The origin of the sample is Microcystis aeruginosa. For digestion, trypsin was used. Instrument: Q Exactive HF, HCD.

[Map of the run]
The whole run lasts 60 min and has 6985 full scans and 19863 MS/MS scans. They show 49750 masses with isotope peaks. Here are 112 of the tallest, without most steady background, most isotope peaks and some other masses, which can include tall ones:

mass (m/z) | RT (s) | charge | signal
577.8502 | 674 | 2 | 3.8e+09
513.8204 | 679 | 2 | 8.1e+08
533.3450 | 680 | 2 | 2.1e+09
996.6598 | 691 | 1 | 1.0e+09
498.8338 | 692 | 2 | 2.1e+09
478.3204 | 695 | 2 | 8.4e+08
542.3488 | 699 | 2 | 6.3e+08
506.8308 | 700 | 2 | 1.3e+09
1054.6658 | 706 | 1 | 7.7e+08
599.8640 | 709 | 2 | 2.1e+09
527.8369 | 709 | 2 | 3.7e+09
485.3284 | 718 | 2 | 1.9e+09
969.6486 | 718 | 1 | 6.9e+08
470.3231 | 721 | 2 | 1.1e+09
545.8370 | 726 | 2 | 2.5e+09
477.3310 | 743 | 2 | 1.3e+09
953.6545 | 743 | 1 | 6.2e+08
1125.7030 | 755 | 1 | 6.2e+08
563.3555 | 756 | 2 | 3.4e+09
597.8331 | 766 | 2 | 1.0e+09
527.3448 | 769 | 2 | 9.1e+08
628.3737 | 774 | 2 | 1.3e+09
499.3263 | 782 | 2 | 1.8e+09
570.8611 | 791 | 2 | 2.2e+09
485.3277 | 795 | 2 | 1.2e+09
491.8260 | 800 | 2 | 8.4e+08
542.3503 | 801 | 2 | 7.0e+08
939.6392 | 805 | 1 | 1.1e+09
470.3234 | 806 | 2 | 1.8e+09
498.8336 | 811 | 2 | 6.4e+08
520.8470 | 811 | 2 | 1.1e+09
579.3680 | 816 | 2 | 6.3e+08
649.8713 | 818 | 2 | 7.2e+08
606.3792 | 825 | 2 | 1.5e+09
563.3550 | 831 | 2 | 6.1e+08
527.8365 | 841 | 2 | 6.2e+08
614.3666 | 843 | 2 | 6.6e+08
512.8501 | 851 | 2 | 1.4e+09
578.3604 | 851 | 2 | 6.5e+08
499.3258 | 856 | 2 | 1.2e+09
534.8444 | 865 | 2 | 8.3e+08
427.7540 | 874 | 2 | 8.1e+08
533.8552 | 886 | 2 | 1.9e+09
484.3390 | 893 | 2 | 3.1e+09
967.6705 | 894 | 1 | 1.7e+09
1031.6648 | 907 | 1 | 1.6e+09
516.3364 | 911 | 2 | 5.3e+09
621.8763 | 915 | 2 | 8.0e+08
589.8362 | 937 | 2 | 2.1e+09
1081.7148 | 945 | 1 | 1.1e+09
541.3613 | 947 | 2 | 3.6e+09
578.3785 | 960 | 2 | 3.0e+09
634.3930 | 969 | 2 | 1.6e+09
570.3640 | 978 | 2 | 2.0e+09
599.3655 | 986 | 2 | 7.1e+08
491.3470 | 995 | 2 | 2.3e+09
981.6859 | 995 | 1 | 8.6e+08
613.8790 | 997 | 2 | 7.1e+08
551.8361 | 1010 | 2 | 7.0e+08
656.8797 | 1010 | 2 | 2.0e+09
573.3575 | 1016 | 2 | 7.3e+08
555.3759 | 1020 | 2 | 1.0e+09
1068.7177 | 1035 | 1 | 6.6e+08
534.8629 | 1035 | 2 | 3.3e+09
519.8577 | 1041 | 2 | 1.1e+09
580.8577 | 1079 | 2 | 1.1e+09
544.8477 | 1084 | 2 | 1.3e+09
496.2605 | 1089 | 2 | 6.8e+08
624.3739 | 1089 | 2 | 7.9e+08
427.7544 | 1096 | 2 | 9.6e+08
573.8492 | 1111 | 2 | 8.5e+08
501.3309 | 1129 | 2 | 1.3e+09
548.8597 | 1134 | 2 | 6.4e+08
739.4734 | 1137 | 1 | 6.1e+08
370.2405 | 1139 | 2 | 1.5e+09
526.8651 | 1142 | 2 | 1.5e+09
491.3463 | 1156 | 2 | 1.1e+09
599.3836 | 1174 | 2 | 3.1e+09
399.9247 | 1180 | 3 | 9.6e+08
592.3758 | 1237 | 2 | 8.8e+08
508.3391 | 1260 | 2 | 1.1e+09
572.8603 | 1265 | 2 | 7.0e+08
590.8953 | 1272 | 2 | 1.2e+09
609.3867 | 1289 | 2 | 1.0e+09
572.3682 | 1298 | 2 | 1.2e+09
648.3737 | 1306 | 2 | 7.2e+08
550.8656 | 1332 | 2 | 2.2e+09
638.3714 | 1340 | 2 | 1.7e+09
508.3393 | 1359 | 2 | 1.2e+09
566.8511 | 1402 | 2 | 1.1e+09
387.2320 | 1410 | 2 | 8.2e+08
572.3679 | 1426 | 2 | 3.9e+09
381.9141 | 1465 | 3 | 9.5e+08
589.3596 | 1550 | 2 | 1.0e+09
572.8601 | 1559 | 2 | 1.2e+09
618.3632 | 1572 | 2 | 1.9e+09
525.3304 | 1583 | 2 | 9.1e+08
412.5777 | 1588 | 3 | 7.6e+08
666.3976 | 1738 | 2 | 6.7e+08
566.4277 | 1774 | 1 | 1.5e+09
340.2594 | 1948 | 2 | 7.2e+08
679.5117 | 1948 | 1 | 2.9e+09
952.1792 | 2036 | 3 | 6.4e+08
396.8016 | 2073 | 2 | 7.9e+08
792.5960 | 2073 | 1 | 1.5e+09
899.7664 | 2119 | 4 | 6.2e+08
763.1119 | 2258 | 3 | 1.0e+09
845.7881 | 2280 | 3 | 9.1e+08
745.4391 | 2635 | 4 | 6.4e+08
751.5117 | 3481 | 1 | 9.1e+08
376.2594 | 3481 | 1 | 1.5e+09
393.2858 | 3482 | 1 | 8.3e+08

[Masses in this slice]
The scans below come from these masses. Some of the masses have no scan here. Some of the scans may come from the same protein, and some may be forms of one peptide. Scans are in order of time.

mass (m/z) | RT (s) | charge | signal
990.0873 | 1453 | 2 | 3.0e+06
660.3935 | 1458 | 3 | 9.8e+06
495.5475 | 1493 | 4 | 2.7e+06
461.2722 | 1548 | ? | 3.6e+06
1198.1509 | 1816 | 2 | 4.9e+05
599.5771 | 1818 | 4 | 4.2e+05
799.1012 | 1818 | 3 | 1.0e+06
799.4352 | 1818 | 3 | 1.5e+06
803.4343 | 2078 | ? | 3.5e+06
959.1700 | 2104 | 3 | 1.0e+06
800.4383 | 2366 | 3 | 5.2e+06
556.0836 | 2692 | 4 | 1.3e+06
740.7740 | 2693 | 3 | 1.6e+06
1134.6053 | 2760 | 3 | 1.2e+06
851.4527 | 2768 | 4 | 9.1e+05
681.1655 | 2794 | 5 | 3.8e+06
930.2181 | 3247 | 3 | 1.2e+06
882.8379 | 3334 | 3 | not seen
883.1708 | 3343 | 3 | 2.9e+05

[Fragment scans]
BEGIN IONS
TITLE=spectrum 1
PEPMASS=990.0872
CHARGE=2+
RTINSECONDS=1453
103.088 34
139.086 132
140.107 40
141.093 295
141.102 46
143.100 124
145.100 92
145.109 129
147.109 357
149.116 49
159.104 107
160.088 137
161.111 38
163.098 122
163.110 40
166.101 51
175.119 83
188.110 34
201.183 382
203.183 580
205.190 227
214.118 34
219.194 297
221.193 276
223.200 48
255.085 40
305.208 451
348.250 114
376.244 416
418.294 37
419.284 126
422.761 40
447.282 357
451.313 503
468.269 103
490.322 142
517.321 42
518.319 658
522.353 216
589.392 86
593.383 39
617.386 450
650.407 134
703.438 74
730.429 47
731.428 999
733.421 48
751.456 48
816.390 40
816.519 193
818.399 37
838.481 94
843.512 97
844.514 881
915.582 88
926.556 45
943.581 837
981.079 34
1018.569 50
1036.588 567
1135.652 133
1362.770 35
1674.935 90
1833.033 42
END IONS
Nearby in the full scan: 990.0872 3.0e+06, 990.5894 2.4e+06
Call: [+304.2054]-AAAVNIVPTSTGAAK[+304.2054] (0.99)
Source protein: Glyceraldehyde-3-phosphate dehydrogenase (MAE_25030, B0JHH3)
Explained peaks:
  731.428 b5
  844.514 b6
  943.581 b7
  518.319 b3
  1036.588 y8
  451.313 y1
  305.208 cleaved tag
  617.386 b4
  376.244 b1
  447.282 b2
  522.353 y2
  816.519 a6
  490.322 a3
  650.407 y4
  1135.652 y9
  419.284 a2
  348.250 a1
  838.481 y6
  915.582 a7
  589.392 a4
  703.438 a5
  1018.569 y8-H2O
  751.456 y5
  926.556 b7-NH3
  593.383 y3
  1362.770 y11
  214.118 int. VN
  981.079 prec-H2O++

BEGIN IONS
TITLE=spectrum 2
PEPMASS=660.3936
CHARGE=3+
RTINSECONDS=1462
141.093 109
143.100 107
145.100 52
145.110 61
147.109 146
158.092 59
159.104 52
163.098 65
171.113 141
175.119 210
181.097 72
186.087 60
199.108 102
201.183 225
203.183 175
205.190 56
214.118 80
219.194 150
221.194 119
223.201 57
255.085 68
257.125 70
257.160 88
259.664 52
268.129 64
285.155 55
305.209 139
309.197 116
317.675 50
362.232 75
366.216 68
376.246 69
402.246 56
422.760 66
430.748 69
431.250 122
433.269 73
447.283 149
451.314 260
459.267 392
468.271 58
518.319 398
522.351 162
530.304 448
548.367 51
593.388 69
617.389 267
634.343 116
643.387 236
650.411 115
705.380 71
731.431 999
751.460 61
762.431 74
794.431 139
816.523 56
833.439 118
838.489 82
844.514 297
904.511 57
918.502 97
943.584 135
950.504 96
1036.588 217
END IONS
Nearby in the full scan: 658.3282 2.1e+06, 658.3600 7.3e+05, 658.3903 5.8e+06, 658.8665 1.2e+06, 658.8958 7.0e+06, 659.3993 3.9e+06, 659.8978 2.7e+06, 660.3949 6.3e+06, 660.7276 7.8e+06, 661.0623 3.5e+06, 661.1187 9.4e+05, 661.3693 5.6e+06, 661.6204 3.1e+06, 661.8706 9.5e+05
Same neutral mass as scan 1, at another charge and at about the same time. Shared peaks include that scan's b7, y1, y2, y3, y4, y5, y6 and y8.
Call: [+304.2054]-AAAVNIVPTSTGAAK[+304.2054] (0.99)
Source protein: Glyceraldehyde-3-phosphate dehydrogenase (MAE_25030, B0JHH3)
Explained peaks:
  731.431 b5
  518.319 b3
  844.514 b6
  617.389 b4
  451.314 y1
  1036.588 y8
  522.351 y2
  447.283 b2
  305.209 cleaved tag
  943.584 b7
  650.411 y4
  838.489 y6
  593.388 y3
  376.246 b1
  751.460 y5
  816.523 a6
  285.155 int. AVN

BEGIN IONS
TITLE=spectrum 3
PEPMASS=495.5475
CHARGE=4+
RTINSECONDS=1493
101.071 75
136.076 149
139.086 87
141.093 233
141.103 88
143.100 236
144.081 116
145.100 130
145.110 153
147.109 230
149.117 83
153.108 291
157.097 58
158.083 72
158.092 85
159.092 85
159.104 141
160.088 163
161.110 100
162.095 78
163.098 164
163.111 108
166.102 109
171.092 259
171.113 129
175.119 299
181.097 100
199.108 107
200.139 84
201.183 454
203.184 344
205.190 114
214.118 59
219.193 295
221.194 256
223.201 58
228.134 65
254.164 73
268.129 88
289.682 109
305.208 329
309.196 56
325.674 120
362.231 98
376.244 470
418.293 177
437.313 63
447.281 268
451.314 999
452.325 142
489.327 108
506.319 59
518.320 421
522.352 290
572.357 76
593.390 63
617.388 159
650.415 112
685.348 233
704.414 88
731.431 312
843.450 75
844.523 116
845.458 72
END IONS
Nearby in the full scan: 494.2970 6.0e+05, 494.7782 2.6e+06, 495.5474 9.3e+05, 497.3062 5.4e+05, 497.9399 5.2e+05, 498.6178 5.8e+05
Same neutral mass as scan 1, in a different charge state. Recurring here: that scan's b3, b4, b5, b6, y1, y2, y3 and y4.
Call: [+304.2054]-AAAVNIVPTSTGAAK[+304.2054] (0.99)
Source protein: Glyceraldehyde-3-phosphate dehydrogenase (MAE_25030, B0JHH3)
Explained peaks:
  451.314 y1
  376.244 b1
  518.320 b3
  305.208 cleaved tag
  731.431 b5
  522.352 y2
  447.281 b2
  617.388 b4
  844.523 b6
  650.415 y4
  593.390 y3

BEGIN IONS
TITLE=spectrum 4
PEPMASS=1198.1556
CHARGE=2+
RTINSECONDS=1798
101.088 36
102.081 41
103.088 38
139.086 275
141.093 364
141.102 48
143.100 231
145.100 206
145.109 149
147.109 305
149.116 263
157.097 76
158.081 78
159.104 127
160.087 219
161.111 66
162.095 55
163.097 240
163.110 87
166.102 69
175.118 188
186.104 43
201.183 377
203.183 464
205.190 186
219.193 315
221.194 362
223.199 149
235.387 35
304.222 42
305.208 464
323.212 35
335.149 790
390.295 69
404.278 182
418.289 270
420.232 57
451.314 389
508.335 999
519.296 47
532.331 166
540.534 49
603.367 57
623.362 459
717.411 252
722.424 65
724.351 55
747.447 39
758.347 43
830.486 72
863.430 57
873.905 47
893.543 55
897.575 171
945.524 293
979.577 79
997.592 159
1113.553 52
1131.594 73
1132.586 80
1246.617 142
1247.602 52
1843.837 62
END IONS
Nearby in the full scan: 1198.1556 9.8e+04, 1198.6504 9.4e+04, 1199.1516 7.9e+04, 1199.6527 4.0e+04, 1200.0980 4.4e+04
Call: [+304.2054]-LNANIDADDNSLIVN[+0.9840]GK[+304.2054] (0.90)
Source protein: Glyceraldehyde-3-phosphate dehydrogenase (MAE_25030, B0JHH3)
Explained peaks:
  508.335 y2
  305.208 cleaved tag
  623.362 y3
  451.314 y1
  945.524 b6
  418.289 b1
  717.411 b4
  532.331 b2
  1246.617 b9
  1131.594 b8
  830.486 b5
  390.295 a1
  722.424 y4
  603.367 b3
  1113.553 b8-H2O

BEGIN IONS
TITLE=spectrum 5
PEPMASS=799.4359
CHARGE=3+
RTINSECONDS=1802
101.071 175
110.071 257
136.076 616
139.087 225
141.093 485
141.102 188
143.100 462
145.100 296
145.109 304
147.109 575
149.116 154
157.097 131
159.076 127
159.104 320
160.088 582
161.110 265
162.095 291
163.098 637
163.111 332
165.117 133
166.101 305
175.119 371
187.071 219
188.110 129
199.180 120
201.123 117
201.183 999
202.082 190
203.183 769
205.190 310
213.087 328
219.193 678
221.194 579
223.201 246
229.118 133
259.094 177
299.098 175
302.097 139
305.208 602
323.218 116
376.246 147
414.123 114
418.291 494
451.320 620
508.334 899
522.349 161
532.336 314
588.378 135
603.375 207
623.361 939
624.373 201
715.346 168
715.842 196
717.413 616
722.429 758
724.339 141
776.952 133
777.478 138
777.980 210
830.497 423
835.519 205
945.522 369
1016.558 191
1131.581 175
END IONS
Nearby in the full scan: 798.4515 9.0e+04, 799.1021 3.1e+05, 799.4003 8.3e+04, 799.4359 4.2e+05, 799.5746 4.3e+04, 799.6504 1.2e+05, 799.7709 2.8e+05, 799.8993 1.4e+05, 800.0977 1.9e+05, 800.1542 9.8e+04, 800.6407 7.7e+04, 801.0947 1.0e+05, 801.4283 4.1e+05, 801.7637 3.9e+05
Call: [+304.2054]-LNANIDADDNSLIVN[+0.9840]GK[+304.2054] picked at isotope +1 (0.90)
Source protein: Glyceraldehyde-3-phosphate dehydrogenase (MAE_25030, B0JHH3)
Explained peaks:
  623.361 y3
  508.334 y2
  722.429 y4
  451.320 y1
  717.413 b4
  305.208 cleaved tag
  418.291 b1
  830.497 b5
  945.522 b6
  532.336 b2
  603.375 b3
  835.519 y5
  1016.558 b7
  1131.581 b8
  302.097 int. DAD

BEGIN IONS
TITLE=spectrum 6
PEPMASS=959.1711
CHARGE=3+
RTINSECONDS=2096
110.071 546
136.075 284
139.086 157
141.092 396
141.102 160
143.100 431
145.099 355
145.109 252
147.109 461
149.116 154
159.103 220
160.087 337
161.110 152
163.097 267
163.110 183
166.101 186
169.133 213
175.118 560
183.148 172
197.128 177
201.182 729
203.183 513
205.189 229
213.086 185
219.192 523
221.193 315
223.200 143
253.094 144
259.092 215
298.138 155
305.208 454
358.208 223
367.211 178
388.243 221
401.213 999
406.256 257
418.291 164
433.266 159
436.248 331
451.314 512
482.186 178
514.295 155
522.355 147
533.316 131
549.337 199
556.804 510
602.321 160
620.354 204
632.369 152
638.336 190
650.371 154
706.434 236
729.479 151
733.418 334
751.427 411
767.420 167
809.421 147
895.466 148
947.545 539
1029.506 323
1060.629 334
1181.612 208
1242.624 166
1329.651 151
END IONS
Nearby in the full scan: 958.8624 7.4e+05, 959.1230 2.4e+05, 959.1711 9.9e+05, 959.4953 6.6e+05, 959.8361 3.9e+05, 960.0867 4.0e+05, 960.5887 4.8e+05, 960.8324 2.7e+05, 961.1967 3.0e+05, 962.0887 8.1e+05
Call: [+304.2054]-MLTTPVLIGGEESGGVGYGTHIPER picked at isotope +1 (0.99)
Source protein: Phosphoglucomutase/phosphomannomutase (MAE_44300, B0JTE9)
Explained peaks:
  401.213 y3
  175.118 y1
  110.071 imm. H
  947.545 b6
  751.427 b4
  1060.629 b7
  733.418 b4-H2O
  436.248 b1
  1029.506 y9
  136.075 imm. Y
  549.337 b2
  1242.624 y12
  514.295 y4
  650.371 b3
  632.369 b3-H2O
  1329.651 y13
  809.421 y7

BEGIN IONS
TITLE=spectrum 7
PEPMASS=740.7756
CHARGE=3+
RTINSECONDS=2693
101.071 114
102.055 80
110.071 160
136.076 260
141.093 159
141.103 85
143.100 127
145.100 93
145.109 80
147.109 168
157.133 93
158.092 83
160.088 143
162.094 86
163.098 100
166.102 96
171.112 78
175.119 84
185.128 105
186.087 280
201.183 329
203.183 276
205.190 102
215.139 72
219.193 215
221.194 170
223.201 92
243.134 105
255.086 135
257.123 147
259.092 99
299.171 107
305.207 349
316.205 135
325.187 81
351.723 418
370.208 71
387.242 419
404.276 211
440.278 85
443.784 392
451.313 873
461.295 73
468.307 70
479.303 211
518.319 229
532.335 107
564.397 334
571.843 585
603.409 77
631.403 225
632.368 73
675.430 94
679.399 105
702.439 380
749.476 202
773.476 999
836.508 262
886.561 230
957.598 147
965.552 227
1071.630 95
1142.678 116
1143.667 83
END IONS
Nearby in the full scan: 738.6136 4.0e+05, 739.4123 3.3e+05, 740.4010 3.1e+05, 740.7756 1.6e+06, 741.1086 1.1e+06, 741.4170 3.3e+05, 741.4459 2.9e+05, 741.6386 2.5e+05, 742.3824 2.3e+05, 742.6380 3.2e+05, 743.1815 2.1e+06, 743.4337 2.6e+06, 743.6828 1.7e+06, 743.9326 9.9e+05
Call: [+304.2054]-VNIAAIANAIESGQLK[+304.2054] (0.99)
Source protein: Phosphoglucomutase/phosphomannomutase (MAE_44300, B0JTE9)
Explained peaks:
  773.476 b5
  451.313 y1
  702.439 b4
  564.397 y2
  836.508 y5
  886.561 b6
  518.319 b2
  965.552 y6
  631.403 b3
  404.276 b1
  749.476 y4
  257.123 int. ANA
  957.598 b7
  1142.678 b9
  101.071 imm. Q
  299.171 int. NIA
  1071.630 b8
  675.430 y3-NH3
  102.055 imm. E
  603.409 a3
  370.208 int. NIAA

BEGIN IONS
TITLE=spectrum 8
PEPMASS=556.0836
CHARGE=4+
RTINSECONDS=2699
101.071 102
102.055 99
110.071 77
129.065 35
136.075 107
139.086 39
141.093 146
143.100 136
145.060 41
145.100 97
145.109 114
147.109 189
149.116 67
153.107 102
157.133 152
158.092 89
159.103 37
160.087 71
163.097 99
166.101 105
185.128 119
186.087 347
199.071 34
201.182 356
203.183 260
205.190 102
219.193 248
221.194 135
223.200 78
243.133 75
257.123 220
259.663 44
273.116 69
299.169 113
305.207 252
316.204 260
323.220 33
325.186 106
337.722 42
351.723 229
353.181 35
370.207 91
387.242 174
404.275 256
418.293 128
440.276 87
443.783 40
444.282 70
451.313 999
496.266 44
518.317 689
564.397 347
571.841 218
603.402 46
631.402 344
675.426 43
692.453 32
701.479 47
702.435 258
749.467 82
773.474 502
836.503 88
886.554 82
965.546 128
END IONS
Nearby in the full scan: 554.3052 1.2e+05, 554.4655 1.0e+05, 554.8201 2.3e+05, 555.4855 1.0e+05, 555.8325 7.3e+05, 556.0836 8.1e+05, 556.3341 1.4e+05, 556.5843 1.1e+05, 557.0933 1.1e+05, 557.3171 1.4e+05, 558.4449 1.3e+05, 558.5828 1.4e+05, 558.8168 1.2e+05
Call: [+304.2054]-VNIAAIANAIESGQLK[+304.2054] picked at isotope +1 (0.98)
Source protein: Phosphoglucomutase/phosphomannomutase (MAE_44300, B0JTE9)
Explained peaks:
  451.313 y1
  518.317 b2
  773.474 b5
  564.397 y2
  631.402 b3
  702.435 b4
  404.275 b1
  305.207 cleaved tag
  257.123 int. ANA
  965.546 y6
  299.169 int. NIA
  101.071 imm. Q
  102.055 imm. E
  836.503 y5
  886.554 b6
  749.467 y4
  273.116 int. SGQ
  603.402 a3
  675.426 y3-NH3
  692.453 y3

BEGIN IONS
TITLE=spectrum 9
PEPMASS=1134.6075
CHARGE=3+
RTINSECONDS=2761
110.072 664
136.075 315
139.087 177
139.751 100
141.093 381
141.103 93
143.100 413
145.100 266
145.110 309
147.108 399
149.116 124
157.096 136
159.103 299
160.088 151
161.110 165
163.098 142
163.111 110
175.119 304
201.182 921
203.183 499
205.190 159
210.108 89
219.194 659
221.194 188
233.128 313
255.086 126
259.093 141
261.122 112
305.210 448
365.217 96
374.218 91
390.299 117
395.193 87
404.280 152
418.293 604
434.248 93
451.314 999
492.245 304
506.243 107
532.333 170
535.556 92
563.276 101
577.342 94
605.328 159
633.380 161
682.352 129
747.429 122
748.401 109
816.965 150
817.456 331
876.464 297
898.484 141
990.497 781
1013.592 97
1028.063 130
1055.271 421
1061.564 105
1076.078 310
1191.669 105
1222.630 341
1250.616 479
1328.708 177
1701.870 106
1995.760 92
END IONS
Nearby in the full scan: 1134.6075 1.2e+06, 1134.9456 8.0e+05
Call: [+304.2054]-LNTNENPYPPPAEIFAHLQEQLEK[+304.2054] picked at isotope +1 (0.90)
Source protein: Histidinol-phosphate aminotransferase (hisC, B0JJJ7)
Explained peaks:
  451.314 y1
  990.497 b6
  110.072 imm. H
  418.293 b1
  1250.616 b8
  305.210 cleaved tag
  1222.630 a8
  136.075 imm. Y
  1076.078 y16++
  876.464 b5
  532.333 b2
  633.380 b3
  747.429 b4
  390.299 a1
  1061.564 y6-NH3
  1191.669 y7

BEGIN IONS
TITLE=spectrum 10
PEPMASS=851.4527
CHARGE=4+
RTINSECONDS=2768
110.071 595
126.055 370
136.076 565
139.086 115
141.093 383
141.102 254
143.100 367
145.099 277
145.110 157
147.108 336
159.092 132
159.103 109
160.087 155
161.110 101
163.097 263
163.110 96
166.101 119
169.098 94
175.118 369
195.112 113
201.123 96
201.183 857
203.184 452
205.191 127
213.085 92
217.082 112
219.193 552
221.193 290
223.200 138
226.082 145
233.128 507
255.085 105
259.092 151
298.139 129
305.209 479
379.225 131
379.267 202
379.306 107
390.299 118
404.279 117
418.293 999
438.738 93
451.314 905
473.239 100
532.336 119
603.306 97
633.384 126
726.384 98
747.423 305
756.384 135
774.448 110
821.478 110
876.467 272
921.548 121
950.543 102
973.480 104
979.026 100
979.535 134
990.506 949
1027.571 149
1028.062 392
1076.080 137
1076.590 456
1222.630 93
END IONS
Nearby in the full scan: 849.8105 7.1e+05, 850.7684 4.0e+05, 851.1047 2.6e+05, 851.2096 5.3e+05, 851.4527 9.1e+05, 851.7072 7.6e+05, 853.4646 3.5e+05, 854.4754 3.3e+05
Call: [+304.2054]-LNTNENPYPPPAEIFAHLQEQLEK[+304.2054] picked at isotope +2 (0.85)
Source protein: Histidinol-phosphate aminotransferase (hisC, B0JJJ7)
Explained peaks:
  418.293 b1
  990.506 b6
  451.314 y1
  110.071 imm. H
  136.076 imm. Y
  305.209 cleaved tag
  1076.590 y16++ iso1
  747.423 b4
  876.467 b5
  1076.080 y16++
  979.535 y14++ iso1
  298.139 int. PAE
  633.384 b3
  532.336 b2
  390.299 a1
  973.480 b6-NH3
  950.543 y5
  979.026 y14++

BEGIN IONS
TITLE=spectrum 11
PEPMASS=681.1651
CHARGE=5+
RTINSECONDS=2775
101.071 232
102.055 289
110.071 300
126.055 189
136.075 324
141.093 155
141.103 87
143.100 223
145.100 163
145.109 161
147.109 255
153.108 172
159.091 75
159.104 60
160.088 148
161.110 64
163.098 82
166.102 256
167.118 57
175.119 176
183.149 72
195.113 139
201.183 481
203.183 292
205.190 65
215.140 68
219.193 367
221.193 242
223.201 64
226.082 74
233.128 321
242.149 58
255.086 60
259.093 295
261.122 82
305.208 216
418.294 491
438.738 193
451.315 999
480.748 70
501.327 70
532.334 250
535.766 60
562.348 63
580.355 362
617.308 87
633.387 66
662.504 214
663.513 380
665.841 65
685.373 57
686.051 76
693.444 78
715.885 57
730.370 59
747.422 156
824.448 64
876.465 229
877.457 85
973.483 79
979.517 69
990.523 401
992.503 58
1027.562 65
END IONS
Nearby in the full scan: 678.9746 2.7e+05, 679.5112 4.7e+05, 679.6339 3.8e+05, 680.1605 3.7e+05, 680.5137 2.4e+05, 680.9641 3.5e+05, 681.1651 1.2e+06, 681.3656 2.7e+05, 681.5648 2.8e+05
Call: [+304.2054]-LNTNENPYPPPAEIFAHLQEQLEK[+304.2054] picked at isotope +1 (0.85)
Source protein: Histidinol-phosphate aminotransferase (hisC, B0JJJ7)
Explained peaks:
  451.315 y1
  418.294 b1
  990.523 b6
  580.355 y2
  136.075 imm. Y
  110.071 imm. H
  102.055 imm. E
  532.334 b2
  101.071 imm. Q
  876.465 b5
  305.208 cleaved tag
  747.422 b4
  973.483 b6-NH3
  693.444 y3
  633.387 b3
  1027.562 y15++
  562.348 y2-H2O
  685.373 y15+++

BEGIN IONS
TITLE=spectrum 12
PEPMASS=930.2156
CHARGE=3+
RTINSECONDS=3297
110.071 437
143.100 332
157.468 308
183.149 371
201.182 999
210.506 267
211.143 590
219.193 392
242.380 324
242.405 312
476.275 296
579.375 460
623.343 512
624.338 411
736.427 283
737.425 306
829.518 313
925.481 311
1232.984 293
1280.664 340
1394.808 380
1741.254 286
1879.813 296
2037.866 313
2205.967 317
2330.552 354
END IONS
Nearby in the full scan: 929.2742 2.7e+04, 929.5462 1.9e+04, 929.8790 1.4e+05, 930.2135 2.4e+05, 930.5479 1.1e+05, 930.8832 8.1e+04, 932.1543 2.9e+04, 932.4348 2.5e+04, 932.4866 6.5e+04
Call: [+304.2054]-GNFLSTQN[+0.9840]LIPILIEHLAGK[+304.2054] picked at isotope +1 (0.50); else [+304.2054]-GNFLSTQNLIPILIEHLAGK[+304.2054] picked at isotope +2 (0.20); else [+304.2054]-GNFLSTQ[+0.9840]NLIPILIEHLAGK[+304.2054] picked at isotope +1 (0.20)
The extra dalton could be deamidation or an isotope peak.
Source protein: Phosphoglucomutase/phosphomannomutase (MAE_44300, B0JTE9)
Explained peaks under the best match:
  623.343 b3
  579.375 y3
  110.071 imm. H
  1280.664 b9
  829.518 y5
  737.425 b4 iso1
  476.275 b2
  736.427 b4

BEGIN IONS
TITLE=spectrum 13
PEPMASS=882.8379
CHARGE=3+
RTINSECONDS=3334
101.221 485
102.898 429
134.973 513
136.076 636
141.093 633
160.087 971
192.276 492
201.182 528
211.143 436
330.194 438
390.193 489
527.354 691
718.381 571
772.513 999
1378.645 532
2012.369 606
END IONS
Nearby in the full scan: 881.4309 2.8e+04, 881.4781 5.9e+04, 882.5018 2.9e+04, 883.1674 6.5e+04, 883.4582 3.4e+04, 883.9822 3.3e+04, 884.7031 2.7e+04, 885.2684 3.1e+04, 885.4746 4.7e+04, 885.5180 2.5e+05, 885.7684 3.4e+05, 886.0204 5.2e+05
Call: [+304.2054]-VALLAPLAAQVLADNYGQITGSR picked at isotope +1 (0.40)
Source protein: Phosphoglucomutase/phosphomannomutase (MAE_44300, B0JTE9), if the peptide is right
Explained peaks:
  772.513 b5
  160.087 y3++
  136.076 imm. Y
  718.381 y7

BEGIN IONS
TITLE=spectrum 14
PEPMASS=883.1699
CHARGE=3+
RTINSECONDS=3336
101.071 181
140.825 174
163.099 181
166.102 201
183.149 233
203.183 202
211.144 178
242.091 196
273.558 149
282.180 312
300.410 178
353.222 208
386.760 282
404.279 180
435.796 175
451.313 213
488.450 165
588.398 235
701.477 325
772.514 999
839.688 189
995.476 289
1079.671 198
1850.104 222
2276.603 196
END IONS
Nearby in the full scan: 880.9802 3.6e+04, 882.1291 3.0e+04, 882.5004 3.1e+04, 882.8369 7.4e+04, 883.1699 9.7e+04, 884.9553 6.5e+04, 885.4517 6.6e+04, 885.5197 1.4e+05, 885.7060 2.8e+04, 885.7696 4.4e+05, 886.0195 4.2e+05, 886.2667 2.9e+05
Call: [+304.2054]-VALLAPLAAQVLADNYGQITGSR picked at isotope +2 (0.60)
Source protein: Phosphoglucomutase/phosphomannomutase (MAE_44300, B0JTE9), if the peptide is right
Explained peaks:
  772.514 b5
  701.477 b4
  282.180 int. LAP
  995.476 y9
  588.398 b3
  101.071 imm. Q
  404.279 b1

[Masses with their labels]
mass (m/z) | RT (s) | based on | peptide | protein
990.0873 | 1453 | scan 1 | [+304.2054]-AAAVNIVPTSTGAAK[+304.2054] | Glyceraldehyde-3-phosphate dehydrogenase (B0JHH3)
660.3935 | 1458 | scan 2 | [+304.2054]-AAAVNIVPTSTGAAK[+304.2054] | Glyceraldehyde-3-phosphate dehydrogenase (B0JHH3)
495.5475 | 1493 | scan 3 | [+304.2054]-AAAVNIVPTSTGAAK[+304.2054] | Glyceraldehyde-3-phosphate dehydrogenase (B0JHH3)
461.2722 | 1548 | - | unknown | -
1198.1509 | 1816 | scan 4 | [+304.2054]-LNANIDADDNSLIVN[+0.9840]GK[+304.2054] | Glyceraldehyde-3-phosphate dehydrogenase (B0JHH3)
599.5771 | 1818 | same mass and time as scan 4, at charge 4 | [+304.2054]-LNANIDADDNSLIVN[+0.9840]GK[+304.2054] | Glyceraldehyde-3-phosphate dehydrogenase (B0JHH3)
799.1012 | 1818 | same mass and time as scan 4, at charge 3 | [+304.2054]-LNANIDADDNSLIVN[+0.9840]GK[+304.2054] | Glyceraldehyde-3-phosphate dehydrogenase (B0JHH3)
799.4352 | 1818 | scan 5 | [+304.2054]-LNANIDADDNSLIVN[+0.9840]GK[+304.2054] picked at isotope +1 | Glyceraldehyde-3-phosphate dehydrogenase (B0JHH3)
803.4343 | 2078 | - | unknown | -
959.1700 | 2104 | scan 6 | [+304.2054]-MLTTPVLIGGEESGGVGYGTHIPER picked at isotope +1 | Phosphoglucomutase/phosphomannomutase (B0JTE9)
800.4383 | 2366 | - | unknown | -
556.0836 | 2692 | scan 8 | [+304.2054]-VNIAAIANAIESGQLK[+304.2054] picked at isotope +1 | Phosphoglucomutase/phosphomannomutase (B0JTE9)
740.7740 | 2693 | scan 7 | [+304.2054]-VNIAAIANAIESGQLK[+304.2054] | Phosphoglucomutase/phosphomannomutase (B0JTE9)
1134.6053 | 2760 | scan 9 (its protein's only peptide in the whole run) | [+304.2054]-LNTNENPYPPPAEIFAHLQEQLEK[+304.2054] picked at isotope +1 | hisC (rests on one peptide)
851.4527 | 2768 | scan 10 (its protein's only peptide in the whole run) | [+304.2054]-LNTNENPYPPPAEIFAHLQEQLEK[+304.2054] picked at isotope +2 | hisC (rests on one peptide)
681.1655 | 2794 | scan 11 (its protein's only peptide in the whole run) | [+304.2054]-LNTNENPYPPPAEIFAHLQEQLEK[+304.2054] picked at isotope +1 | hisC (rests on one peptide)
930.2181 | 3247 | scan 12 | [+304.2054]-GNFLSTQN[+0.9840]LIPILIEHLAGK[+304.2054] picked at isotope +1 (uncertain) | Phosphoglucomutase/phosphomannomutase (B0JTE9)
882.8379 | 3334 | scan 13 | [+304.2054]-VALLAPLAAQVLADNYGQITGSR picked at isotope +1 (only a guess) | Phosphoglucomutase/phosphomannomutase (B0JTE9), if the peptide is right
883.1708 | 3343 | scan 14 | [+304.2054]-VALLAPLAAQVLADNYGQITGSR picked at isotope +2 (uncertain) | Phosphoglucomutase/phosphomannomutase (B0JTE9), if the peptide is right

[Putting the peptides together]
- Scans 1, 2, 3, 4 and 5: 2 peptides of Glyceraldehyde-3-phosphate dehydrogenase (MAE_25030, B0JHH3). These scans cover residues 55-71 and 202-216 of its 338 residues.
- Scans 6, 7, 8 and 12: 3 peptides of Phosphoglucomutase/phosphomannomutase (MAE_44300, B0JTE9). These scans cover residues 170-185, 266-285 and 327-351 of its 477 residues. Scans 13 and 14 may belong here too.